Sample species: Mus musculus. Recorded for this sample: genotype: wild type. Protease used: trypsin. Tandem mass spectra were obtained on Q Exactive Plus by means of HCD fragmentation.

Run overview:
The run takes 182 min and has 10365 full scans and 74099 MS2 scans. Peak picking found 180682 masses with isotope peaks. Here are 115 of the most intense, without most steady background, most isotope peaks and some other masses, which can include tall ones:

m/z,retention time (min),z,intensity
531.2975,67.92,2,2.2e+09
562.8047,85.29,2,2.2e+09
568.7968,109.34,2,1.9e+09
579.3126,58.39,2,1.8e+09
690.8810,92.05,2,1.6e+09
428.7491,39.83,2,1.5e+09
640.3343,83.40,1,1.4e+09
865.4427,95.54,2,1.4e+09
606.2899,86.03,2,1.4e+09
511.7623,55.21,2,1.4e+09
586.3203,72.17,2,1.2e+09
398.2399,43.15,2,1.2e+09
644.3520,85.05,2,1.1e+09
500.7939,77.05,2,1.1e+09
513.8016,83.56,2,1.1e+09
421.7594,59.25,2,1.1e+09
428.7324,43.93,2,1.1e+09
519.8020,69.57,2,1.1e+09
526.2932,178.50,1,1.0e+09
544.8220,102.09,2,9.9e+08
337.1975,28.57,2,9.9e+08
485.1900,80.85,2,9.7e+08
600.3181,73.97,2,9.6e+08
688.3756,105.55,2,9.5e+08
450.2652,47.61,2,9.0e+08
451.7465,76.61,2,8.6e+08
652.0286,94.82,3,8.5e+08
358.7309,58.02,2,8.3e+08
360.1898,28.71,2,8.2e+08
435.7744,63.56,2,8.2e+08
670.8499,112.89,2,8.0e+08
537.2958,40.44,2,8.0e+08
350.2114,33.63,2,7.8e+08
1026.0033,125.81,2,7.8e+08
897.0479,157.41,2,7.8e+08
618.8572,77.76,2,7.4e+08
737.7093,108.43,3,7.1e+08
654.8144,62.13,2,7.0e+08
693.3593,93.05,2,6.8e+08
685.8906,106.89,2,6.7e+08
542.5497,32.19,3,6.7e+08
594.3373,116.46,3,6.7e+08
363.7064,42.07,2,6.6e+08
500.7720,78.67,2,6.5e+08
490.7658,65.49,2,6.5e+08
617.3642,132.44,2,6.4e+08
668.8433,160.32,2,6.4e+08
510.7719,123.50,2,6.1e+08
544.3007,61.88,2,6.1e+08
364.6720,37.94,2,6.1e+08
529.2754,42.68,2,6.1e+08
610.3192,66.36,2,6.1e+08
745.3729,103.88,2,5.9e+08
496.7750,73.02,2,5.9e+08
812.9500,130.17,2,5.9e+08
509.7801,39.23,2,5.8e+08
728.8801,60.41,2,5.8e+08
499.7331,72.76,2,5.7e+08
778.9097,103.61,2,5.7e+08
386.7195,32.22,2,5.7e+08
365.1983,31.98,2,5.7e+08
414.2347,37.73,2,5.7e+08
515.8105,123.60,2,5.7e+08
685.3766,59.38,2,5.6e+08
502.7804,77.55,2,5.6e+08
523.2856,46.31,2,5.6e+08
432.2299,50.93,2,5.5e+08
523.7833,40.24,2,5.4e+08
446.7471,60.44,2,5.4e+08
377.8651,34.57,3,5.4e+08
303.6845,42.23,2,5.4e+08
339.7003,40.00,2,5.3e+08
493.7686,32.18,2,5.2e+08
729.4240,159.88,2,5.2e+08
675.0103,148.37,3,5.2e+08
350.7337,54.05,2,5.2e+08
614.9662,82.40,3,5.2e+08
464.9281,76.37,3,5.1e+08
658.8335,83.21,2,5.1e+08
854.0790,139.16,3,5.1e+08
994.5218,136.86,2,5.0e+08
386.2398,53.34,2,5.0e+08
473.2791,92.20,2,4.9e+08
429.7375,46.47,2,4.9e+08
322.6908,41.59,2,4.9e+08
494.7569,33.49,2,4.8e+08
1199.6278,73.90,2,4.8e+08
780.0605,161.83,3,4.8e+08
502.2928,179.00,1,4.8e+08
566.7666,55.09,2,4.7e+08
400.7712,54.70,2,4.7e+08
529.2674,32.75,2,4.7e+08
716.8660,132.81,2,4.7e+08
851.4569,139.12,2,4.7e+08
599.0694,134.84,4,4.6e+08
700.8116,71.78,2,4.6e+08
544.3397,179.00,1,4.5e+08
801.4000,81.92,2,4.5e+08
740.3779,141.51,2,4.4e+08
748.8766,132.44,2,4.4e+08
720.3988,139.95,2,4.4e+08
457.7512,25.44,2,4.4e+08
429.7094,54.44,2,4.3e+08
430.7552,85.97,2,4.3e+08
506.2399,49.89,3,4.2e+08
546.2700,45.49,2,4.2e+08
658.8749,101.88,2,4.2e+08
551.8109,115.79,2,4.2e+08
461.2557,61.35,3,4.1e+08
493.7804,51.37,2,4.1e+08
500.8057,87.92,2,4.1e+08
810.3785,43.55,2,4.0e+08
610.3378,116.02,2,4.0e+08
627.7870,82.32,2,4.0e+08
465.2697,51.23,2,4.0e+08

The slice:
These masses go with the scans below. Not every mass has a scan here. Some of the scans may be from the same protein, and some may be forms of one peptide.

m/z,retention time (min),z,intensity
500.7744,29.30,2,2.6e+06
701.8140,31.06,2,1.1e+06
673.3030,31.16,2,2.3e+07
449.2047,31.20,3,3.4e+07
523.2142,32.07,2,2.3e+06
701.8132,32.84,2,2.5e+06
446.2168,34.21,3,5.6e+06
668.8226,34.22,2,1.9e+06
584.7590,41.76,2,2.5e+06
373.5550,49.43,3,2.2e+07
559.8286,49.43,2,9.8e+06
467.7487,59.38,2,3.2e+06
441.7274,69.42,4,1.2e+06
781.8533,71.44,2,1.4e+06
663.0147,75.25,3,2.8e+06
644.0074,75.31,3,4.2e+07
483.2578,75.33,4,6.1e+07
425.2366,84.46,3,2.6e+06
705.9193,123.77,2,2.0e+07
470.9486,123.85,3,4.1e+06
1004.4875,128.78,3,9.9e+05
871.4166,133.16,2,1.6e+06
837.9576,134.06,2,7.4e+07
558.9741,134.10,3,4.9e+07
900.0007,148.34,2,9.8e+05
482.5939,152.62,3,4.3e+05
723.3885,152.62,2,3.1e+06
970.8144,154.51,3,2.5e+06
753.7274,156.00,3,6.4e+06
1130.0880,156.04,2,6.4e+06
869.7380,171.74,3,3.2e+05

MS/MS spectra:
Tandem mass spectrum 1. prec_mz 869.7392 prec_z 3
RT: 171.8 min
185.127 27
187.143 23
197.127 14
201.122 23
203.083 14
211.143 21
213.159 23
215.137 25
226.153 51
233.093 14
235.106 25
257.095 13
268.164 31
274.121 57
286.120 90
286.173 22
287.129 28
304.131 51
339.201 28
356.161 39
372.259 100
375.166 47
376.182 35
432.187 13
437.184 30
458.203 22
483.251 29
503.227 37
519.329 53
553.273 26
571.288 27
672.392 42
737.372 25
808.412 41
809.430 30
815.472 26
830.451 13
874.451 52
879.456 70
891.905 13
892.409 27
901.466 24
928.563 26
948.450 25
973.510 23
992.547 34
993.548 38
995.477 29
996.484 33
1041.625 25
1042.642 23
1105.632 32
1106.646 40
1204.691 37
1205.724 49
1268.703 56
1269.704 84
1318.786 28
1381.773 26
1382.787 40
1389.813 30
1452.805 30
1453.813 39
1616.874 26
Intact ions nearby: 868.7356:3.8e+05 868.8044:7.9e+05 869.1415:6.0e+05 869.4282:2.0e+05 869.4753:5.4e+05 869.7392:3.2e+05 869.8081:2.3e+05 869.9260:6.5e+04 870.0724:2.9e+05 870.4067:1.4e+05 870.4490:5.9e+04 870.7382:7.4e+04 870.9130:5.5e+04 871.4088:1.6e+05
Call: no confident match

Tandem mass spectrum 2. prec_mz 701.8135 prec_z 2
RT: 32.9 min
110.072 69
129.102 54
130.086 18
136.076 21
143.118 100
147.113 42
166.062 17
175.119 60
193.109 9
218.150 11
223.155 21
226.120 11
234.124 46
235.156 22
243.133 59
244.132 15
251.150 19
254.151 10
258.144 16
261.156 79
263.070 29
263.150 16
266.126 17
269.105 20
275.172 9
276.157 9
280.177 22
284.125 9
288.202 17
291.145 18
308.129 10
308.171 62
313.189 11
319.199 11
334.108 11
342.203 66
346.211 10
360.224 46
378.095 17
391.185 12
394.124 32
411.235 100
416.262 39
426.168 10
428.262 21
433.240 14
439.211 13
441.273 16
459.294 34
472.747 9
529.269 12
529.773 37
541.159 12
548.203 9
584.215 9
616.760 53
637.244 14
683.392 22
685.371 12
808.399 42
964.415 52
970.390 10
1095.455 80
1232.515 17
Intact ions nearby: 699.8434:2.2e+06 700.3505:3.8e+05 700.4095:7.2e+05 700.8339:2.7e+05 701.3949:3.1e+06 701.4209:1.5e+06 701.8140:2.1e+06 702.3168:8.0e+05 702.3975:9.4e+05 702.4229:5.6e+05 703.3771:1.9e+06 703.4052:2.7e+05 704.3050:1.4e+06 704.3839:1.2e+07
Call: (cam)-IHMGNC(cam)AENTAK
Est. probability: 0.80
Other possibilities: something unlisted (confidence 0.20)
Annotation:
* 147.113 = y1 +K
* 218.150 = y2 +A
* 319.199 = y3 +T
* 433.240 = y4 +N
* 964.415 = y9
* 1095.455 = y10 +M
* 1232.515 = y11 +H
* 616.760 = y11++
* 308.171 = b2 +(cam)-IH
* 439.211 = b3 +M
* 970.390 = b8
* 129.102 = y1-H2O
* 130.086 = y1-NH3
* 143.118 = a1
* 280.177 = a2
* 110.072 = imm(H)

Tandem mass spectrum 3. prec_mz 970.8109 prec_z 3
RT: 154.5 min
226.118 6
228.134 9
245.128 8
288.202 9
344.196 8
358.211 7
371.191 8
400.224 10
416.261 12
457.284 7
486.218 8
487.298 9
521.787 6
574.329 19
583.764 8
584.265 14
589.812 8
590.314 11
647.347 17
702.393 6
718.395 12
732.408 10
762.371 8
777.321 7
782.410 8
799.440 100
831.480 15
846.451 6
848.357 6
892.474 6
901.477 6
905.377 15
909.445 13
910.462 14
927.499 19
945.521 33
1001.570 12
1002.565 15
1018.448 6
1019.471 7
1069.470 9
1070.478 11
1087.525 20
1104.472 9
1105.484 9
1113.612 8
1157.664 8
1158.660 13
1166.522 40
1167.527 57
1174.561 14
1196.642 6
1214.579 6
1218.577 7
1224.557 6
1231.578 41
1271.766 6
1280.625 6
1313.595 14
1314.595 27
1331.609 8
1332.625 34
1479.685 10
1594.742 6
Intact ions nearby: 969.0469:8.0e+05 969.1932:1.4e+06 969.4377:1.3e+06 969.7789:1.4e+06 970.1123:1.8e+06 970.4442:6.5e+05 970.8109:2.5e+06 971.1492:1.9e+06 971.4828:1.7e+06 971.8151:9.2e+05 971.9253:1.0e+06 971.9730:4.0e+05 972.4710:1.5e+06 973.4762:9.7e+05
Call: VPFIFNINPATTN(deam)FTGSC(cam)QPQSAQLR with an M+1 precursor
Est. probability: 0.85
Other possibilities: VPFIFNINPATTNFTGSC(cam)QPQSAQLR with an M+2 precursor (confidence 0.05)
Annotation for the leading candidate:
* 288.202 = y2 +LR
* 416.261 = y3 +Q
* 487.298 = y4 +A
* 574.329 = y5 +S
* 702.393 = y6 +Q
* 799.440 = y7 +P
* 400.224 = y7++
* 927.499 = y8 +Q
* 1087.525 = y9 +C(cam)
* 1174.561 = y10 +S
* 1231.578 = y11 +G
* 1332.625 = y12 +T
* 1479.685 = y13 +F
* 1594.742 = y14 +N(deam)
* 344.196 = b3 +VPF
* 457.284 = b4 +I
* 718.395 = b6 +FN
* 831.480 = b7 +I
* 945.521 = b8 +N
* 1113.612 = b10 +PA
* 782.410 = y7-NH3
* 910.462 = y8-NH3
* 1214.579 = y11-NH3
* 1218.577 = y22-NH3++
* 1196.642 = b11-H2O
* 226.118 = internal-QP
* 228.134 = internal-NI
* 245.128 = internal-PF
* 358.211 = internal-PFI
* 371.191 = internal-PATT
* 486.218 = internal-PATTN(deam)
* 732.408 = internal-PFIFNI

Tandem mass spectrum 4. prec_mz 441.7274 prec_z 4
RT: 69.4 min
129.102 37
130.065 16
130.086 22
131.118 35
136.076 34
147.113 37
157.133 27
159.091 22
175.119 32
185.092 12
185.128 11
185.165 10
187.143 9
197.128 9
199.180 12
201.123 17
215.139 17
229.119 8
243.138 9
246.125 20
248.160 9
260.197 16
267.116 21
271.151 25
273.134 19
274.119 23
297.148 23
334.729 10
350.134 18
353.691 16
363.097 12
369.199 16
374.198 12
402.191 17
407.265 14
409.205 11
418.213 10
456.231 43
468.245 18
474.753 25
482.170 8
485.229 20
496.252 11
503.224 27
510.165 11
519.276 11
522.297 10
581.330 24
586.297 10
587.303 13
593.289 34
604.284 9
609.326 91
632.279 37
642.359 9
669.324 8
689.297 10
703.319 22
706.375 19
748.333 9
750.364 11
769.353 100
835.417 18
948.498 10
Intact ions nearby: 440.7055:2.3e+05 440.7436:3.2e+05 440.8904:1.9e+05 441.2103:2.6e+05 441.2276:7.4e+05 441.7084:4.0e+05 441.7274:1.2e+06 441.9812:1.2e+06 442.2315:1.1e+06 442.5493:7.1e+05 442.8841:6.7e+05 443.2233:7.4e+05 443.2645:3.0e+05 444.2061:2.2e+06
Call: RNMTEALLELHGHSR
Est. probability: 0.90
Annotation:
* 175.119 = y1 +R
* 456.231 = y4 +GHS
* 593.289 = y5 +H
* 297.148 = y5++
* 706.375 = y6 +L
* 353.691 = y6++
* 835.417 = y7 +E
* 418.213 = y7++
* 948.498 = y8 +L
* 474.753 = y8++
* 271.151 = b2 +RN
* 402.191 = b3 +M
* 632.279 = b5 +TE
* 703.319 = b6 +A
* 409.205 = y7-H2O++
* 485.229 = b4-H2O
* 374.198 = a3
* 604.284 = a5

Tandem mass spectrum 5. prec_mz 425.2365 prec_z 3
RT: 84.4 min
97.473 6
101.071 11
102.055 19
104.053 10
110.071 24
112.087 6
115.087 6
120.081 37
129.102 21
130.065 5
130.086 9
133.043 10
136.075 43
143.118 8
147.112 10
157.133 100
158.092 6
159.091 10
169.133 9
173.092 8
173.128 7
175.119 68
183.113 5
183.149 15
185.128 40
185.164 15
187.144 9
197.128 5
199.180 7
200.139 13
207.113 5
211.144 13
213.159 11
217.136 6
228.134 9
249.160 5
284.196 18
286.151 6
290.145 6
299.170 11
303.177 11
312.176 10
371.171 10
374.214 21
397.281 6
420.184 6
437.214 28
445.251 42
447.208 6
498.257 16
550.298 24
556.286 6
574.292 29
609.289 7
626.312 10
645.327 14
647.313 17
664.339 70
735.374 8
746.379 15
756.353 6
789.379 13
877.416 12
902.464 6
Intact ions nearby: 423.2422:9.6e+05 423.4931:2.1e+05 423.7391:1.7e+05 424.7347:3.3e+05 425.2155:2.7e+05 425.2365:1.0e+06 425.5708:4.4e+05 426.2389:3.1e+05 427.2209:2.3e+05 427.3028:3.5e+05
Call: ALVLMTAEAAQR
Est. probability: 0.99
Annotation:
* 175.119 = y1 +R
* 303.177 = y2 +Q
* 374.214 = y3 +A
* 445.251 = y4 +A
* 574.292 = y5 +E
* 645.327 = y6 +A
* 746.379 = y7 +T
* 877.416 = y8 +M
* 185.128 = b2 +AL
* 284.196 = b3 +V
* 397.281 = b4 +L
* 158.092 = y1-NH3
* 286.151 = y2-NH3
* 556.286 = y5-H2O
* 157.133 = a2
* 101.071 = imm(Q)
* 102.055 = imm(E)
* 104.053 = imm(M)
* 112.087 = imm(R-NH3)

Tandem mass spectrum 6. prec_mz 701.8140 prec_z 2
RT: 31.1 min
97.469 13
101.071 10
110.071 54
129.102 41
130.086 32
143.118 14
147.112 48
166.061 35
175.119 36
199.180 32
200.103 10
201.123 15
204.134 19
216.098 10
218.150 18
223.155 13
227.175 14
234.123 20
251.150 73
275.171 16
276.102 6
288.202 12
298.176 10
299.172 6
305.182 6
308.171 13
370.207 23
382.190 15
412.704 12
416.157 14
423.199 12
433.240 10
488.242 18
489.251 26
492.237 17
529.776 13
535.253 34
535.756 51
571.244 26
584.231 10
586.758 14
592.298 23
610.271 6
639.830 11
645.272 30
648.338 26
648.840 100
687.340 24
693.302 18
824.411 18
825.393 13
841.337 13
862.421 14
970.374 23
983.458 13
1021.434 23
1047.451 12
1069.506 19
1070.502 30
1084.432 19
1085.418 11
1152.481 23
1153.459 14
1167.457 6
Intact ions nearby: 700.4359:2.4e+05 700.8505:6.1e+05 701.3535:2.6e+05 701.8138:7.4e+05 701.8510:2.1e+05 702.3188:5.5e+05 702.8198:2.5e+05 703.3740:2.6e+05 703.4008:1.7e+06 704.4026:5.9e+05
Call: none found

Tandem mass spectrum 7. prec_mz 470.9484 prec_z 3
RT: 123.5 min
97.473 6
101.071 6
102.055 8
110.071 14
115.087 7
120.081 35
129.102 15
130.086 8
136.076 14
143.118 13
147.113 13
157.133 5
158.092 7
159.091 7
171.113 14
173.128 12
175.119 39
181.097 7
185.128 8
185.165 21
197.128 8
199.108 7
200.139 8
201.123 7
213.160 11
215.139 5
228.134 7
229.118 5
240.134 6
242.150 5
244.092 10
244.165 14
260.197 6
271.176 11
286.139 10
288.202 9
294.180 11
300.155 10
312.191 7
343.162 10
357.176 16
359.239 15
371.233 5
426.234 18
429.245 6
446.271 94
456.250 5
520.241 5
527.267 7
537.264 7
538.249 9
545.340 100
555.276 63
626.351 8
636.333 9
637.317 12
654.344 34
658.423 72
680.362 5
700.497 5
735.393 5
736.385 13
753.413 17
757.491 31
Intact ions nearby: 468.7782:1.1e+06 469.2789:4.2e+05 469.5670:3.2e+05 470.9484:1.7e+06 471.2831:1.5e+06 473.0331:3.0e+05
Call: PTLNEVVIVSAIR
Est. probability: 0.99
Annotation:
* 175.119 = y1 +R
* 288.202 = y2 +I
* 359.239 = y3 +A
* 446.271 = y4 +S
* 545.340 = y5 +V
* 658.423 = y6 +I
* 757.491 = y7 +V
* 199.108 = b2 +PT
* 312.191 = b3 +L
* 426.234 = b4 +N
* 555.276 = b5 +E
* 654.344 = b6 +V
* 753.413 = b7 +V
* 158.092 = y1-NH3
* 271.176 = y2-NH3
* 429.245 = y4-NH3
* 181.097 = b2-H2O
* 294.180 = b3-H2O
* 537.264 = b5-H2O
* 538.249 = b5-NH3
* 636.333 = b6-H2O
* 637.317 = b6-NH3
* 736.385 = b7-NH3
* 171.113 = a2
* 626.351 = a6
* 157.133 = internal-AI-CO
* 185.128 = internal-AI
* 185.165 = internal-VI-CO
* 197.128 = internal-TL-H2O
* 200.139 = internal-LN-CO
* 201.123 = internal-EV-CO
* 213.160 = internal-VI
* 215.139 = internal-TL
* 228.134 = internal-LN
* 229.118 = internal-EV
* 244.092 = internal-NE
* 343.162 = internal-NEV
* 357.176 = internal-LNE
* 102.055 = imm(E)

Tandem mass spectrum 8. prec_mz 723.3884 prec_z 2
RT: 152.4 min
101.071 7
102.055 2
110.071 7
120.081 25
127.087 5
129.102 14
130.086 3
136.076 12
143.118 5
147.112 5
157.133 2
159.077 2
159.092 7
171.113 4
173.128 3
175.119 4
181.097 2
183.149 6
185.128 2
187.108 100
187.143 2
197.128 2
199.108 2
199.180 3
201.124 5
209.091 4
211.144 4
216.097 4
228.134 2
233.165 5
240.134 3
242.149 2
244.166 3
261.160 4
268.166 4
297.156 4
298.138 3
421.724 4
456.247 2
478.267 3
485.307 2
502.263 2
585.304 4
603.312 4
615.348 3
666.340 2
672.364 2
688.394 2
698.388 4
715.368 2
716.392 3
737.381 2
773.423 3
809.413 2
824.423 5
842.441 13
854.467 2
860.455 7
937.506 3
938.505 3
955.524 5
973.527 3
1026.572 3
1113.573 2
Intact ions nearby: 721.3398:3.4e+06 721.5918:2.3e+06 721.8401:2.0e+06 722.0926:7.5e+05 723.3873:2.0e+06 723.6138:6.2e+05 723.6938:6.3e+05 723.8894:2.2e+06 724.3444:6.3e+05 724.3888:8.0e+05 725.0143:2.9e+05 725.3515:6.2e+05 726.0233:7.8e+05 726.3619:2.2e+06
Call: TPIGSFLGSLASQPA
Est. probability: 0.99
Annotation:
* 187.108 = y2 +PA
* 199.108 = b2 +TP
* 456.247 = b5 +IGS
* 603.312 = b6 +F
* 716.392 = b7 +L
* 773.423 = b8 +G
* 860.455 = b9 +S
* 973.527 = b10 +L
* 297.156 = y3-H2O
* 298.138 = y3-NH3
* 181.097 = b2-H2O
* 585.304 = b6-H2O
* 698.388 = b7-H2O
* 842.441 = b9-H2O
* 955.524 = b10-H2O
* 1026.572 = b11-H2O
* 1113.573 = b12-H2O
* 171.113 = a2
* 157.133 = internal-LA-CO
* 159.077 = internal-AS
* 173.128 = internal-SL-CO
* 183.149 = internal-PI-CO
* 185.128 = internal-LA
* 201.124 = internal-SL
* 211.144 = internal-PI
* 216.097 = internal-SQ
* 233.165 = internal-FL-CO
* 261.160 = internal-FL
* 268.166 = internal-PIG
* 502.263 = internal-PIGSF
* 615.348 = internal-PIGSFL
* 101.071 = imm(Q)
* 120.081 = imm(F)

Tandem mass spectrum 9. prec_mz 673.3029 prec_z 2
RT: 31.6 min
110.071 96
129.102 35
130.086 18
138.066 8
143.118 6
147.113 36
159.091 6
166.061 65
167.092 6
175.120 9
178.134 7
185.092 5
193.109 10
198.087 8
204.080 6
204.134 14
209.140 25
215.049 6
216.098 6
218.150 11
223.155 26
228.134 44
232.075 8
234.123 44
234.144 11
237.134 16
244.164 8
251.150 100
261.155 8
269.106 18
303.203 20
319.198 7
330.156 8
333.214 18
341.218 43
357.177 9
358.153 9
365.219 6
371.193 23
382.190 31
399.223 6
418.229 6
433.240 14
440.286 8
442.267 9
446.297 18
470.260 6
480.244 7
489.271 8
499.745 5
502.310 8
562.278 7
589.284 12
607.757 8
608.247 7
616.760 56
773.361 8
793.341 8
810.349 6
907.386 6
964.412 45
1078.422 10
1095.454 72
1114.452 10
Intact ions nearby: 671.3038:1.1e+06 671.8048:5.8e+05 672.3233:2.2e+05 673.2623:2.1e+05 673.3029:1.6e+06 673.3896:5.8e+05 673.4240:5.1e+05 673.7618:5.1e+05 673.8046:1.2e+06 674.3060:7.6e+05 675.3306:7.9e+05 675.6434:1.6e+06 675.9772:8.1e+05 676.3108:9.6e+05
Call: IHMGNC(cam)AENTAK
Est. probability: 0.99
Annotation:
* 147.113 = y1 +K
* 218.150 = y2 +A
* 319.198 = y3 +T
* 433.240 = y4 +N
* 562.278 = y5 +E
* 907.386 = y8 +NC(cam)A
* 964.412 = y9 +G
* 1095.454 = y10 +M
* 616.760 = y11++ +H
* 251.150 = b2 +IH
* 382.190 = b3 +M
* 129.102 = y1-H2O
* 130.086 = y1-NH3
* 1078.422 = y10-NH3
* 607.757 = y11-H2O++
* 608.247 = y11-NH3++
* 223.155 = a2
* 198.087 = internal-NT-H2O
* 204.080 = internal-C(cam)A-CO
* 216.098 = internal-NT
* 232.075 = internal-C(cam)A
* 269.106 = internal-HM
* 110.071 = imm(H)

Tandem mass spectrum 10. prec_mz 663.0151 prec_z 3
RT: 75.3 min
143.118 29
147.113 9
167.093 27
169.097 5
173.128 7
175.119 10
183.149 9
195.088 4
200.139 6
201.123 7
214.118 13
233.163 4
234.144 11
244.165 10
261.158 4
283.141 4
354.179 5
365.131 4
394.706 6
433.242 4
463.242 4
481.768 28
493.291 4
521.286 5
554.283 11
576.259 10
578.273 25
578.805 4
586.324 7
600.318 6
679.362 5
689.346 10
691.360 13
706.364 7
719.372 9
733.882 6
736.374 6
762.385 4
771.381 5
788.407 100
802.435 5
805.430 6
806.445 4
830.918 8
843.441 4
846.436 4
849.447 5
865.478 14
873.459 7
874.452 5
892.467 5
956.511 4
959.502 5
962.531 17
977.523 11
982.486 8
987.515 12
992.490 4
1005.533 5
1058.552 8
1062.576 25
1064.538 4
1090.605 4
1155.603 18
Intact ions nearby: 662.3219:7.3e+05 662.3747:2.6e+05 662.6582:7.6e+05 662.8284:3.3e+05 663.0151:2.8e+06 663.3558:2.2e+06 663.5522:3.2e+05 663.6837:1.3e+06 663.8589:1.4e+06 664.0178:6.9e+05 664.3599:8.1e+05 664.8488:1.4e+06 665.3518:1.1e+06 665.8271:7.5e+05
Call: VNIH(cam)GGAVSLGHPIGMSGAR
Est. probability: 0.65
Other possibilities: something unlisted (confidence 0.35)
Annotation:
* 175.119 = y1 +R
* 578.273 = y6
* 691.360 = y7 +I
* 788.407 = y8 +P
* 394.706 = y8++
* 463.242 = y9++ +H
* 982.486 = y10 +G
* 733.882 = y16++
* 830.918 = y17++ +H(cam)
* 554.283 = y17+++
* 214.118 = b2 +VN
* 521.286 = b4 +IH(cam)
* 706.364 = b7 +GGA
* 805.430 = b8 +V
* 892.467 = b9 +S
* 1005.533 = b10 +L
* 1062.576 = b11 +G
* 600.318 = b12++ +H
* 771.381 = y8-NH3
* 689.346 = b7-NH3
* 874.452 = b9-H2O
* 493.291 = a4
* 167.093 = internal-GH-CO
* 173.128 = internal-SL-CO
* 195.088 = internal-GH
* 201.123 = internal-SL

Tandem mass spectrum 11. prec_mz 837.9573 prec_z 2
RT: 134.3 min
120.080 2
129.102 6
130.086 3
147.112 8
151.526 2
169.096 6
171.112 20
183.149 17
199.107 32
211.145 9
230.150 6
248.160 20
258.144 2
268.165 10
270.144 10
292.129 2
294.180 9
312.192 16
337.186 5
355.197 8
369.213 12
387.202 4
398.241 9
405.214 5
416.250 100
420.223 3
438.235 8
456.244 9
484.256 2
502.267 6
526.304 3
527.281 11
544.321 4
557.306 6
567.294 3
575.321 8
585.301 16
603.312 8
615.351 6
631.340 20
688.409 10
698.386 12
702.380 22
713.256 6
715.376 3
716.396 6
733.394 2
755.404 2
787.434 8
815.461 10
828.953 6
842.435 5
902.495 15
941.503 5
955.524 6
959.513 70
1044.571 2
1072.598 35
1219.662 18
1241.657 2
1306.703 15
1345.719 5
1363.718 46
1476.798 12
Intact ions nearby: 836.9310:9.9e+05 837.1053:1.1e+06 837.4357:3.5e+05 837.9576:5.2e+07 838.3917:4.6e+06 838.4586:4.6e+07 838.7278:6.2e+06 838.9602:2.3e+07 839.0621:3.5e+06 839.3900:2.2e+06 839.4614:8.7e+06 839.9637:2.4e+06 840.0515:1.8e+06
Against scan 8, the neutral mass is about 229.14 Da heavier. Recurring here: that scan's b2, b5, b6 and b7. Shifted by that mass: that scan's y2 to 416.250 (y4 here).
Call: TPIGSFLGSLASQPATK
Est. probability: 0.99
Annotation:
* 147.112 = y1 +K
* 248.160 = y2 +T
* 416.250 = y4 +PA
* 631.340 = y6 +SQ
* 702.380 = y7 +A
* 815.461 = y8 +L
* 902.495 = y9 +S
* 959.513 = y10 +G
* 1072.598 = y11 +L
* 1219.662 = y12 +F
* 1306.703 = y13 +S
* 1363.718 = y14 +G
* 1476.798 = y15 +I
* 787.434 = y16++ +P
* 199.107 = b2 +TP
* 312.192 = b3 +I
* 369.213 = b4 +G
* 456.244 = b5 +S
* 603.312 = b6 +F
* 716.396 = b7 +L
* 1044.571 = b11
* 129.102 = y1-H2O
* 130.086 = y1-NH3
* 230.150 = y2-H2O
* 398.241 = y4-H2O
* 527.281 = y5-NH3
* 941.503 = y10-H2O
* 1345.719 = y14-H2O
* 294.180 = b3-H2O
* 438.235 = b5-H2O
* 585.301 = b6-H2O
* 698.386 = b7-H2O
* 755.404 = b8-H2O
* 842.435 = b9-H2O
* 955.524 = b10-H2O
* 1241.657 = b13-H2O
* 171.112 = a2
* 575.321 = a6
* 828.953 = precursor-H2O++
* 169.096 = internal-PA
* 183.149 = internal-PI-CO
* 211.145 = internal-PI
* 258.144 = internal-IGS
* 268.165 = internal-PIG
* 270.144 = internal-PAT
* 292.129 = internal-GSF
* 355.197 = internal-PIGS
* 405.214 = internal-IGSF
* 502.267 = internal-PIGSF
* 615.351 = internal-PIGSFL
* 120.080 = imm(F)

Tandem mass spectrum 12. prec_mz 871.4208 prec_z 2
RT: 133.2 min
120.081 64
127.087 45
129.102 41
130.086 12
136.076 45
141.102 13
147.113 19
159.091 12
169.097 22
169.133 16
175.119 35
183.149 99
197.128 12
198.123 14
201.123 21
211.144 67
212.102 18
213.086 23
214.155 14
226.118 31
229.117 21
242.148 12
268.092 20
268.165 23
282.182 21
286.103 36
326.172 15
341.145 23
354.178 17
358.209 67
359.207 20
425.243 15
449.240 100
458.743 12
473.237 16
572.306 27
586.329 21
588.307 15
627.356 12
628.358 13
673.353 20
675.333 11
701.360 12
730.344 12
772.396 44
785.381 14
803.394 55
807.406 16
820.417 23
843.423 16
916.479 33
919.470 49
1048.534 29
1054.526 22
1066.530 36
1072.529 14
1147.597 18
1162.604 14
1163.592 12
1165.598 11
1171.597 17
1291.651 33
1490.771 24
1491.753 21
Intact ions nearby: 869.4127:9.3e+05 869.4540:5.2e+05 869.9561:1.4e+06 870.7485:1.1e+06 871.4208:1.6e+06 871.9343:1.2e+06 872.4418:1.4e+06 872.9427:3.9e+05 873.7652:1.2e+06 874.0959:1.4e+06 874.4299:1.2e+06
Call: N(deam)STFGSVEVFSLDPNK
Est. probability: 0.90
Annotation:
* 147.113 = y1 +K
* 358.209 = y3 +PN
* 473.237 = y4 +D
* 586.329 = y5 +L
* 673.353 = y6 +S
* 820.417 = y7 +F
* 1048.534 = y9 +EV
* 1147.597 = y10 +V
* 1291.651 = y12 +GS
* 129.102 = y1-H2O
* 130.086 = y1-NH3
* 803.394 = y7-NH3
* 286.103 = b3-H2O
* 326.172 = internal-LDP
* 120.081 = imm(F)

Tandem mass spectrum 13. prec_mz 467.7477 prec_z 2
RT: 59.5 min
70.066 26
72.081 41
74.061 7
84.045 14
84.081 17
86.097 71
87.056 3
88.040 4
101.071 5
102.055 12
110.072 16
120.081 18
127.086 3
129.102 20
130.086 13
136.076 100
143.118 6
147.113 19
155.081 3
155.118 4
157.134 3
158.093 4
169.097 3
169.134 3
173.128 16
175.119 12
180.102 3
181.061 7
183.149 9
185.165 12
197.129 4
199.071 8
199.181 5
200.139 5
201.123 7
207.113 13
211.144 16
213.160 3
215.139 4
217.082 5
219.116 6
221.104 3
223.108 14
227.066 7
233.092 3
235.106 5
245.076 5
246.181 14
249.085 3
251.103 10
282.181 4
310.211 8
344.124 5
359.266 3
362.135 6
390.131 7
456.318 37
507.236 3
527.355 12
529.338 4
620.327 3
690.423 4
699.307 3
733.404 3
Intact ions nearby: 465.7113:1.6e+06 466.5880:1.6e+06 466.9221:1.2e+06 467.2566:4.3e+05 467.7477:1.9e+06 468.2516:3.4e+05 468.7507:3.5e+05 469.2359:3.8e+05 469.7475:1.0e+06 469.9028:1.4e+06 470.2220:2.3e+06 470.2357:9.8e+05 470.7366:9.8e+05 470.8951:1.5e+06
Call: EDYAPLVK
Est. probability: 0.99
Annotation:
* 147.113 = y1 +K
* 246.181 = y2 +V
* 359.266 = y3 +L
* 456.318 = y4 +P
* 527.355 = y5 +A
* 690.423 = y6 +Y
* 245.076 = b2 +ED
* 129.102 = y1-H2O
* 130.086 = y1-NH3
* 227.066 = b2-H2O
* 390.131 = b3-H2O
* 102.055 = a1
* 217.082 = a2
* 169.097 = internal-AP
* 183.149 = internal-PL-CO
* 185.165 = internal-LV-CO
* 207.113 = internal-YA-CO
* 211.144 = internal-PL
* 213.160 = internal-LV
* 235.106 = internal-YA
* 282.181 = internal-APL
* 310.211 = internal-PLV
* 70.066 = imm(P)
* 72.081 = imm(V)
* 84.045 = imm(E-H2O)
* 84.081 = imm(K-NH3)
* 86.097 = imm(L/I)
* 88.040 = imm(D)
* 136.076 = imm(Y)

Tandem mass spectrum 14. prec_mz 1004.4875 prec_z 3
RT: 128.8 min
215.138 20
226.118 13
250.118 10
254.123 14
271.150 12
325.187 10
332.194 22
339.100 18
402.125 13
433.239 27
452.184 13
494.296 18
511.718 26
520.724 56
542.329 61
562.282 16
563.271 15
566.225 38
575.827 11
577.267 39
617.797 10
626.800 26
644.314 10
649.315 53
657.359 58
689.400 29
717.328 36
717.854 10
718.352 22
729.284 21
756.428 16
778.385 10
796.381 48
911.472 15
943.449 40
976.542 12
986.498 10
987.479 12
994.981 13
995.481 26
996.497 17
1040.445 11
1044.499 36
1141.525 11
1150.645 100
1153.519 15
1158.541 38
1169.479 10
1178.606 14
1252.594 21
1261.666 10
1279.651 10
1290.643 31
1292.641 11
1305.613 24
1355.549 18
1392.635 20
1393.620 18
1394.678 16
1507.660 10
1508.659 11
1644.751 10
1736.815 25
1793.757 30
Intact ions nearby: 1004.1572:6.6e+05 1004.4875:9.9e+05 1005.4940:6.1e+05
Call: EASHYSIHDIVLSYN(deam)TSDSTVFPGAVAK with an M+2 precursor
Est. probability: 0.90
Annotation:
* 542.329 = y6
* 689.400 = y7 +F
* 976.542 = y10 +STV
* 1178.606 = y12 +SD
* 1279.651 = y13 +T
* 1394.678 = y14 +N(deam)
* 1040.445 = b9
* 520.724 = b9++
* 1153.519 = b10 +I
* 577.267 = b10++
* 1252.594 = b11 +V
* 626.800 = b11++
* 511.718 = b9-H2O++
* 617.797 = b11-H2O++
* 717.854 = b13-H2O++
* 226.118 = internal-PGA
* 325.187 = internal-PGAV
* 718.352 = b13-H2O++ isotope

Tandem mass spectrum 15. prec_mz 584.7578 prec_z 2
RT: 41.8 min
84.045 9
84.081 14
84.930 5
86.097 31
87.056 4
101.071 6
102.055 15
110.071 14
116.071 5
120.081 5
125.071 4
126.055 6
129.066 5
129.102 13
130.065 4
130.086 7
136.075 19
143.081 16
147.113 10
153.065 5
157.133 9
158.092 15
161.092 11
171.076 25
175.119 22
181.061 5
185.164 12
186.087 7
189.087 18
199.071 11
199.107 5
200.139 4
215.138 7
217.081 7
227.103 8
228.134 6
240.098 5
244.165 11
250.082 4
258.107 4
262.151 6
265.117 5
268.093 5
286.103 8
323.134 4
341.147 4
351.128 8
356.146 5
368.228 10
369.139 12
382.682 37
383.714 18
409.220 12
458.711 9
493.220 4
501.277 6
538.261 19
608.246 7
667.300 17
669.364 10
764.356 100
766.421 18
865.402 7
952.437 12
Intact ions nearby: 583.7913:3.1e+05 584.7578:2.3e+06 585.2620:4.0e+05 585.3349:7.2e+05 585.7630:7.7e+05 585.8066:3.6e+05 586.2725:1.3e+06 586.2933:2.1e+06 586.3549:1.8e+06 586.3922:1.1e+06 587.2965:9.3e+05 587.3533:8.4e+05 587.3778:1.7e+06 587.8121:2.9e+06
Call: ESSTPEEFSR
Est. probability: 0.99
Annotation:
* 175.119 = y1 +R
* 262.151 = y2 +S
* 409.220 = y3 +F
* 538.261 = y4 +E
* 667.300 = y5 +E
* 764.356 = y6 +P
* 382.682 = y6++
* 865.402 = y7 +T
* 952.437 = y8 +S
* 217.081 = b2 +ES
* 158.092 = y1-NH3
* 199.071 = b2-H2O
* 286.103 = b3-H2O
* 102.055 = a1
* 189.087 = a2
* 199.107 = internal-TP
* 227.103 = internal-PE
* 356.146 = internal-PEE
* 84.045 = imm(E-H2O)
* 120.081 = imm(F)

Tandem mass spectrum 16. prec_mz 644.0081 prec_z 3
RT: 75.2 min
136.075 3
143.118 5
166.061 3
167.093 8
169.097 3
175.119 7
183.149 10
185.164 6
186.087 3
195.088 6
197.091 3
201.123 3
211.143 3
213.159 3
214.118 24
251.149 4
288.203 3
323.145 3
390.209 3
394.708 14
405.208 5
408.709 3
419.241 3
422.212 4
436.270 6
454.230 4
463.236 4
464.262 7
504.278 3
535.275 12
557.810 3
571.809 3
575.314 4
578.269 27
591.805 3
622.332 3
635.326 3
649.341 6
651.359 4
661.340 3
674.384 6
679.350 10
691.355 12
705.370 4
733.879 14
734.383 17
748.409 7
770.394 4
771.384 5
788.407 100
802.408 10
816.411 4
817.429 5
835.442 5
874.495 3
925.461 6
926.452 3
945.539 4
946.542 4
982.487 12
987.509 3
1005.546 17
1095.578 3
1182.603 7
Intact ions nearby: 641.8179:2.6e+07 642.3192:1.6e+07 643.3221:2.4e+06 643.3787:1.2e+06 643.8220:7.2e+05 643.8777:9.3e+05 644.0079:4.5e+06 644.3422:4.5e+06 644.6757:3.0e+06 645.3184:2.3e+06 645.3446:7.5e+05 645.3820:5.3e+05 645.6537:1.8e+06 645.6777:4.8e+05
Call: VNIHGGAVSLGHPIGMSGAR
Est. probability: 0.99
Annotation:
* 175.119 = y1 +R
* 390.209 = y4 +SGA
* 578.269 = y6 +GM
* 691.355 = y7 +I
* 788.407 = y8 +P
* 394.708 = y8++
* 925.461 = y9 +H
* 463.236 = y9++
* 982.487 = y10 +G
* 1095.578 = y11 +L
* 1182.603 = y12 +S
* 591.805 = y12++
* 705.370 = y15++ +GAV
* 733.879 = y16++ +G
* 802.408 = y17++ +H
* 535.275 = y17+++
* 214.118 = b2 +VN
* 464.262 = b4 +IH
* 649.341 = b7 +GGA
* 748.409 = b8 +V
* 835.442 = b9 +S
* 1005.546 = b11 +LG
* 571.809 = b12++ +H
* 770.394 = y8-H2O
* 771.384 = y8-NH3
* 454.230 = y9-H2O++
* 197.091 = b2-NH3
* 817.429 = b9-H2O
* 167.093 = internal-HG-CO
* 183.149 = internal-PI-CO
* 186.087 = internal-GGA
* 195.088 = internal-HG
* 201.123 = internal-SL
* 211.143 = internal-PI
* 251.149 = internal-IH
* 323.145 = internal-HGGA
* 422.212 = internal-NIHG
* 734.383 = y16++ isotope

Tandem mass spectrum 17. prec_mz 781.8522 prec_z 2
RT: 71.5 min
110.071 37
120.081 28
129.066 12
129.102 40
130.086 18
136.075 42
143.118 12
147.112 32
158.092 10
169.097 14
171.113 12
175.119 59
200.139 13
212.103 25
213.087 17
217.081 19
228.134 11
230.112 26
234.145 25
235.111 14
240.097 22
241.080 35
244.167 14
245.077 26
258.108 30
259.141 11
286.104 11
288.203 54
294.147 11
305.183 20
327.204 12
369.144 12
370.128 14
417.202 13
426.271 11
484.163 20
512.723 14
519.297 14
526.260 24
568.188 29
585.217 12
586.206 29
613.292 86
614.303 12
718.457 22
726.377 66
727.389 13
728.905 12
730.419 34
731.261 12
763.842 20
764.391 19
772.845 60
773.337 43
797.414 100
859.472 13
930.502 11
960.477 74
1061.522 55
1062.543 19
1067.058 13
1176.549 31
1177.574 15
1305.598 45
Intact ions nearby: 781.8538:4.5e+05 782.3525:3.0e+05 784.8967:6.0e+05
Call: QEQ(deam)DTYALSSYTR
Est. probability: 0.99
Annotation:
* 175.119 = y1 +R
* 526.260 = y4 +SYT
* 613.292 = y5 +S
* 726.377 = y6 +L
* 797.414 = y7 +A
* 960.477 = y8 +Y
* 1061.522 = y9 +T
* 1176.549 = y10 +D
* 1305.598 = y11 +Q(deam)
* 258.108 = b2 +QE
* 158.092 = y1-NH3
* 259.141 = y2-NH3
* 240.097 = b2-H2O
* 241.080 = b2-NH3
* 369.144 = b3-H2O
* 370.128 = b3-NH3
* 484.163 = b4-H2O
* 585.217 = b5-H2O
* 230.112 = a2
* 772.845 = precursor-H2O++
* 773.337 = precursor-NH3++
* 217.081 = internal-DT
* 245.077 = internal-Q(deam)D
* 136.075 = imm(Y)

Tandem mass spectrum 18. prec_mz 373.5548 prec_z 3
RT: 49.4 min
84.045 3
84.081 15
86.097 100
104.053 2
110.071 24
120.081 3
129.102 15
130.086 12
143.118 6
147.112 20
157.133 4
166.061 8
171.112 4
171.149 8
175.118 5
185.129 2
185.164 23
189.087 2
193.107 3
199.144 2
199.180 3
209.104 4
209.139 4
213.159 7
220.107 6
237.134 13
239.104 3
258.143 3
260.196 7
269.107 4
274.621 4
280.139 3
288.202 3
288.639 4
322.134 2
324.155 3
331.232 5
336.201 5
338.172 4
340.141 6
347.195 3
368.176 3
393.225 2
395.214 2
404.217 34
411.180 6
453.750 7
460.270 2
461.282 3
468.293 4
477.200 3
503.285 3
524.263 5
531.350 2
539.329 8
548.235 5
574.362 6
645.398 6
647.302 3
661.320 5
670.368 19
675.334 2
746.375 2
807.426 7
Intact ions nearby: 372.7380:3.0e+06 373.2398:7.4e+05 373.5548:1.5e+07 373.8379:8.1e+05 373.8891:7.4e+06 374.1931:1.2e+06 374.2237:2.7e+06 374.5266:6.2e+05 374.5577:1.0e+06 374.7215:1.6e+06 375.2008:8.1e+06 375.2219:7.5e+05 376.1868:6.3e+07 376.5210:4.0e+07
Call: IVVHMAHALK
Est. probability: 0.99
Annotation:
* 147.112 = y1 +K
* 260.196 = y2 +L
* 331.232 = y3 +A
* 468.293 = y4 +H
* 539.329 = y5 +A
* 670.368 = y6 +M
* 807.426 = y7 +H
* 404.217 = y7++
* 453.750 = y8++ +V
* 503.285 = y9++ +V
* 213.159 = b2 +IV
* 129.102 = y1-H2O
* 130.086 = y1-NH3
* 185.164 = a2
* 157.133 = internal-AL-CO
* 171.149 = internal-VV-CO
* 185.129 = internal-AL
* 199.144 = internal-VV
* 209.104 = internal-AH
* 209.139 = internal-VH-CO
* 237.134 = internal-VH
* 269.107 = internal-HM
* 280.139 = internal-AHA
* 336.201 = internal-VVH
* 340.141 = internal-HMA
* 368.176 = internal-VHM
* 393.225 = internal-AHAL
* 411.180 = internal-MAHA
* 477.200 = internal-HMAH
* 84.081 = imm(K-NH3)
* 86.097 = imm(L/I)
* 104.053 = imm(M)
* 110.071 = imm(H)

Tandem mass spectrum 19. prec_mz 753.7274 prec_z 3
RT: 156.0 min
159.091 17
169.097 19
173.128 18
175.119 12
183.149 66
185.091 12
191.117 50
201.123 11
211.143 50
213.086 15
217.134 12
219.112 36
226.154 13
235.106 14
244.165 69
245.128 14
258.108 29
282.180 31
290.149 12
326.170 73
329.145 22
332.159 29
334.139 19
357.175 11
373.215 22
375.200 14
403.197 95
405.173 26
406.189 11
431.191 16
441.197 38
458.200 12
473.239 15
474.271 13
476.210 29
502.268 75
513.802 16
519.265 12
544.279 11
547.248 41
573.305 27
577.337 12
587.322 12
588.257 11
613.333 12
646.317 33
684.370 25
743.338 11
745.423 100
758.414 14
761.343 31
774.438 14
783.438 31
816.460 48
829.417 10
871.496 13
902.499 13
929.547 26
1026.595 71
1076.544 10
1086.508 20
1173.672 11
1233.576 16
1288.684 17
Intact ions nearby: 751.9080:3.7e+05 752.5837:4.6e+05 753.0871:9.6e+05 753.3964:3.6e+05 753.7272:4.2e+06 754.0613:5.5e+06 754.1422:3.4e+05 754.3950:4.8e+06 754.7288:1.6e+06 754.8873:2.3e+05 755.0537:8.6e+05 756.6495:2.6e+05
Call: AFADAAVDPIDFPLAPAYAVPK
Est. probability: 0.99
Annotation:
* 244.165 = y2 +PK
* 577.337 = y5 +YAV
* 745.423 = y7 +PA
* 373.215 = y7++
* 816.460 = y8 +A
* 929.547 = y9 +L
* 1026.595 = y10 +P
* 513.802 = y10++
* 1173.672 = y11 +F
* 1288.684 = y12 +D
* 219.112 = b2 +AF
* 290.149 = b3 +A
* 405.173 = b4 +D
* 476.210 = b5 +A
* 547.248 = b6 +A
* 646.317 = b7 +V
* 761.343 = b8 +D
* 1086.508 = b11 +PID
* 1233.576 = b12 +F
* 226.154 = y2-H2O
* 458.200 = b5-H2O
* 743.338 = b8-H2O
* 191.117 = a2
* 169.097 = internal-AP
* 183.149 = internal-PI-CO
* 185.091 = internal-DP-CO
* 211.143 = internal-PI
* 213.086 = internal-DP
* 217.134 = internal-FP-CO
* 235.106 = internal-AY
* 245.128 = internal-FP
* 258.108 = internal-ADA
* 282.180 = internal-PLA
* 326.170 = internal-DPI
* 329.145 = internal-ADAA
* 332.159 = internal-PAY
* 334.139 = internal-FAD
* 357.175 = internal-DAAV
* 403.197 = internal-APAY
* 441.197 = internal-DPID
* 473.239 = internal-PIDF
* 502.268 = internal-PAYAV
* 613.333 = internal-PLAPAY

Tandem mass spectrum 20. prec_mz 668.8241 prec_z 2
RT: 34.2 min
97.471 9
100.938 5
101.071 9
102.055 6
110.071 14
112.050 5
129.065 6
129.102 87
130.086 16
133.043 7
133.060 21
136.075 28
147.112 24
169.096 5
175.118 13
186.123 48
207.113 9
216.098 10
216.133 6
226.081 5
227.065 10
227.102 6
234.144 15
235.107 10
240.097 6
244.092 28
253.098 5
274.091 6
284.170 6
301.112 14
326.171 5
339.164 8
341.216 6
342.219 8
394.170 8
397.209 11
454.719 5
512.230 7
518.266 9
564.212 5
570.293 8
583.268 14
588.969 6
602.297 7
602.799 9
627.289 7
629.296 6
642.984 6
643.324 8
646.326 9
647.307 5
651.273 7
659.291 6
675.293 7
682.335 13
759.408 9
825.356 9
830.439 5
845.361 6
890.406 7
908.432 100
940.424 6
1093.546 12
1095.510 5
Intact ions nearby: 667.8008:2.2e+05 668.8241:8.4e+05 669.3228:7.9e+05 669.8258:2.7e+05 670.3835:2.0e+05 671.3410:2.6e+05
Call: DQGKPEVGEYSK
Est. probability: 0.99
Annotation:
* 147.112 = y1 +K
* 234.144 = y2 +S
* 397.209 = y3 +Y
* 583.268 = y5 +GE
* 682.335 = y6 +V
* 908.432 = y8 +PE
* 454.719 = y8++
* 1093.546 = y10 +GK
* 244.092 = b2 +DQ
* 301.112 = b3 +G
* 940.424 = b9
* 129.102 = y1-H2O
* 130.086 = y1-NH3
* 216.133 = y2-H2O
* 602.297 = y11-H2O++
* 602.799 = y11-NH3++
* 226.081 = b2-H2O
* 227.065 = b2-NH3
* 216.098 = a2
* 186.123 = internal-GK
* 227.102 = internal-PE
* 326.171 = internal-PEV
* 512.230 = internal-PEVGE
* 675.293 = internal-PEVGEY
* 101.071 = imm(Q)
* 102.055 = imm(E)
* 136.075 = imm(Y)

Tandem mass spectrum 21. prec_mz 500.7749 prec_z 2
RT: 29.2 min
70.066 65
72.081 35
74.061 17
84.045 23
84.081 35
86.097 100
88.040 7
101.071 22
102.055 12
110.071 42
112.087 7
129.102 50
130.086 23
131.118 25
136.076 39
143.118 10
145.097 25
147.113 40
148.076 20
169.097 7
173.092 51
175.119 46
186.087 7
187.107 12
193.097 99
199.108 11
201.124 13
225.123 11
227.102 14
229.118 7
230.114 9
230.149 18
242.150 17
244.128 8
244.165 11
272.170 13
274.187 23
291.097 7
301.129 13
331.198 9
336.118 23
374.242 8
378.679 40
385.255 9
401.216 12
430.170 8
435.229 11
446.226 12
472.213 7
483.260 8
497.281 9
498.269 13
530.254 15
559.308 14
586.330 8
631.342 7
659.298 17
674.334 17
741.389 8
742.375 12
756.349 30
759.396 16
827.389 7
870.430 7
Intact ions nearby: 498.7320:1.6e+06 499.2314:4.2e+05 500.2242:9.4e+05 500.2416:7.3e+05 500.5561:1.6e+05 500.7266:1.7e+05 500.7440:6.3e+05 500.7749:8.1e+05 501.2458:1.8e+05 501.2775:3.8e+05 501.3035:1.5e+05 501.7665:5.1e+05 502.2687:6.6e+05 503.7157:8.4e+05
Call: LQQEQNLK
Est. probability: 0.95
Annotation:
* 147.113 = y1 +K
* 374.242 = y3 +NL
* 631.342 = y5 +EQ
* 759.396 = y6 +Q
* 242.150 = b2 +LQ
* 129.102 = y1-H2O
* 130.086 = y1-NH3
* 741.389 = y6-H2O
* 742.375 = y6-NH3
* 870.430 = y7-NH3
* 435.229 = y7-H2O++
* 225.123 = b2-NH3
* 84.045 = imm(E-H2O)
* 84.081 = imm(K-NH3)
* 86.097 = imm(L/I)
* 101.071 = imm(Q)
* 102.055 = imm(E)

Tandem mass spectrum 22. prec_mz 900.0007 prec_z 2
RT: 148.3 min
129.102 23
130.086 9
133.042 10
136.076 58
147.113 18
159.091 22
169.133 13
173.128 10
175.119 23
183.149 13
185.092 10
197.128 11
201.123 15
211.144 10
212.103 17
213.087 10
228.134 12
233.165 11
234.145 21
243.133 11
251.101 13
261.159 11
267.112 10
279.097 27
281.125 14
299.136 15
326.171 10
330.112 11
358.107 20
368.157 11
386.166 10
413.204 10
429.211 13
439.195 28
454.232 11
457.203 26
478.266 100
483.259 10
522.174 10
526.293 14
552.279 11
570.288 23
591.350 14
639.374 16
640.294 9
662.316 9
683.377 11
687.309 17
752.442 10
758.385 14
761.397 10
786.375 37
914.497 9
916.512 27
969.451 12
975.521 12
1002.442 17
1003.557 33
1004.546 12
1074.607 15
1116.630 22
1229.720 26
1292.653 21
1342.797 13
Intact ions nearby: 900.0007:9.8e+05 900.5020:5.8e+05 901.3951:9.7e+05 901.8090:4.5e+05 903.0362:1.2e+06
Call: SPNSAILLSPVEIPFSK
Est. probability: 0.99
Annotation:
* 147.113 = y1 +K
* 234.145 = y2 +S
* 478.266 = y4 +PF
* 591.350 = y5 +I
* 916.512 = y8 +PVE
* 1116.630 = y10 +LS
* 1229.720 = y11 +L
* 1342.797 = y12 +I
* 185.092 = b2 +SP
* 299.136 = b3 +N
* 386.166 = b4 +S
* 457.203 = b5 +A
* 570.288 = b6 +I
* 683.377 = b7 +L
* 129.102 = y1-H2O
* 130.086 = y1-NH3
* 281.125 = b3-H2O
* 368.157 = b4-H2O
* 439.195 = b5-H2O
* 552.279 = b6-H2O
* 429.211 = a5
* 169.133 = internal-PV-CO
* 173.128 = internal-LS-CO
* 183.149 = internal-IP-CO
* 197.128 = internal-PV
* 201.123 = internal-LS
* 211.144 = internal-IP
* 212.103 = internal-PN
* 243.133 = internal-EI
* 326.171 = internal-PVE
* 413.204 = internal-SPVE
* 483.259 = internal-PNSAI

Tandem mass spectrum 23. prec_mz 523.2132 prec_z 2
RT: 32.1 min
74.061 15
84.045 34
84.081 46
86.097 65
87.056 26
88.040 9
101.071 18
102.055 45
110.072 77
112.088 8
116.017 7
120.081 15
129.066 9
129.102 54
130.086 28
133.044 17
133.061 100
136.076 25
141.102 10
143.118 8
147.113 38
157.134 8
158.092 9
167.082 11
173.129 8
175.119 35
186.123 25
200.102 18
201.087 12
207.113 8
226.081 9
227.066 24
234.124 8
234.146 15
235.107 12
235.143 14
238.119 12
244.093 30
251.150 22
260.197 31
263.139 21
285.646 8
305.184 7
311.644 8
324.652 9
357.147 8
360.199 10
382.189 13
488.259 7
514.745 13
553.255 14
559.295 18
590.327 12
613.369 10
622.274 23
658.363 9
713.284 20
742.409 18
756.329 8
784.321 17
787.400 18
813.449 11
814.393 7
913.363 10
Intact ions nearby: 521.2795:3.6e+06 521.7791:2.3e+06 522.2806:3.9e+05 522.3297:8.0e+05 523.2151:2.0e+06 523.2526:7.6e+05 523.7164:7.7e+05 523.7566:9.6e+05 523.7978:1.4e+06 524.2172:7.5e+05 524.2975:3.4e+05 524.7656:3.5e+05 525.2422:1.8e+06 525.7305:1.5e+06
Against scan 9, the neutral mass is about 300.18 Da lighter. Shared peaks include that scan's b2 and b3. Moved by the same mass: scan 9's y4 to 133.061 (y1 here).
Call: IHMGNC(cam)AEN
Est. probability: 0.99
Annotation:
* 133.061 = y1 +N
* 251.150 = b2 +IH
* 382.189 = b3 +M
* 553.255 = b5 +GN
* 713.284 = b6 +C(cam)
* 357.147 = b6++
* 784.321 = b7 +A
* 913.363 = b8 +E
* 244.093 = y2-H2O
* 756.329 = a7
* 84.045 = imm(E-H2O)
* 86.097 = imm(L/I)
* 87.056 = imm(N)
* 102.055 = imm(E)
* 110.072 = imm(H)
* 133.044 = imm(C(cam))

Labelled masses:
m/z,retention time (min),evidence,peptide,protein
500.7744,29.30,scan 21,LQQEQNLK,Ccdc177
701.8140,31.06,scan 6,unassigned,-
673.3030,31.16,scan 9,IHMGNC(cam)AENTAK,Acat1
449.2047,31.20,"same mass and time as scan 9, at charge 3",IHMGNC(cam)AENTAK,Acat1
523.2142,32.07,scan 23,IHMGNC(cam)AEN,Acat1
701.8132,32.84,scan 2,(cam)-IHMGNC(cam)AENTAK (uncertain),"Acat1, if the peptide is right"
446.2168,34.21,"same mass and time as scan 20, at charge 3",DQGKPEVGEYSK,Cit
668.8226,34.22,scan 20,DQGKPEVGEYSK,Cit
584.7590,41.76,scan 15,ESSTPEEFSR,Cit
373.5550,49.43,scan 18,IVVHMAHALK,Acat1
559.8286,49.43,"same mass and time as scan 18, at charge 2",IVVHMAHALK,Acat1
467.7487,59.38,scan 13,EDYAPLVK,Cd38
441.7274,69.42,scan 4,RNMTEALLELHGHSR,Coro2b
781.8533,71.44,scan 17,QEQ(deam)DTYALSSYTR,Acat1
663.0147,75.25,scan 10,VNIH(cam)GGAVSLGHPIGMSGAR (uncertain),"Acat1, if the peptide is right"
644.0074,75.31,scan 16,VNIHGGAVSLGHPIGMSGAR,Acat1
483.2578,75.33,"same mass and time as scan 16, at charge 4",VNIHGGAVSLGHPIGMSGAR,Acat1
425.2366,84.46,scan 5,ALVLMTAEAAQR,Acat1
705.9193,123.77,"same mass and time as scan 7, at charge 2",PTLNEVVIVSAIR,Acat1
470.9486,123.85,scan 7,PTLNEVVIVSAIR,Acat1
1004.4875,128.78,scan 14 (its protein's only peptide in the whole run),EASHYSIHDIVLSYN(deam)TSDSTVFPGAVAK with an M+2 precursor,Lamp2 (rests on one peptide)
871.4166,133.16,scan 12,N(deam)STFGSVEVFSLDPNK,Cd38
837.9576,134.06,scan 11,TPIGSFLGSLASQPATK,Acat1
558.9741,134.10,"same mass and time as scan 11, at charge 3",TPIGSFLGSLASQPATK,Acat1
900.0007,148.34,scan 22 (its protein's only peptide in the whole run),SPNSAILLSPVEIPFSK,Sybu (rests on one peptide)
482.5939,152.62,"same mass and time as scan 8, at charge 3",TPIGSFLGSLASQPA,Acat1
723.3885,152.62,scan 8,TPIGSFLGSLASQPA,Acat1
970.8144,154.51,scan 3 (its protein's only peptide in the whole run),VPFIFNINPATTN(deam)FTGSC(cam)QPQSAQLR with an M+1 precursor,Lamp2 (rests on one peptide)
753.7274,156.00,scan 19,AFADAAVDPIDFPLAPAYAVPK,Acat1
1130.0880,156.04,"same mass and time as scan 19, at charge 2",AFADAAVDPIDFPLAPAYAVPK,Acat1
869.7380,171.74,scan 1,unassigned,-

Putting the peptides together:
- Scans 3 and 14: 2 peptides of Lysosome-associated membrane glycoprotein 2 (Lamp2, P17047). These scans cover residues 101-128 and 253-278 of its 415 residues.
- Scans 5, 7, 8, 9, 11, 16, 17, 18, 19 and 23: 10 peptides of Acetyl-CoA acetyltransferase, mitochondrial (Acat1, Q8QZT1). These scans cover residues 34-63, 188-199, 206-218, 289-300, 311-332 and 371-400 of its 424 residues. Scans 2 and 10 may belong here too.
- Scans 12 and 13: 2 peptides of ADP-ribosyl cyclase/cyclic ADP-ribose hydrolase 1 (Cd38, P56528). These scans cover residues 108-115 and 223-238 of its 304 residues.
- Scans 15 and 20: 2 peptides of Citron Rho-interacting kinase (Cit, P49025). These scans cover residues 614-625 and 1368-1377 of its 2055 residues.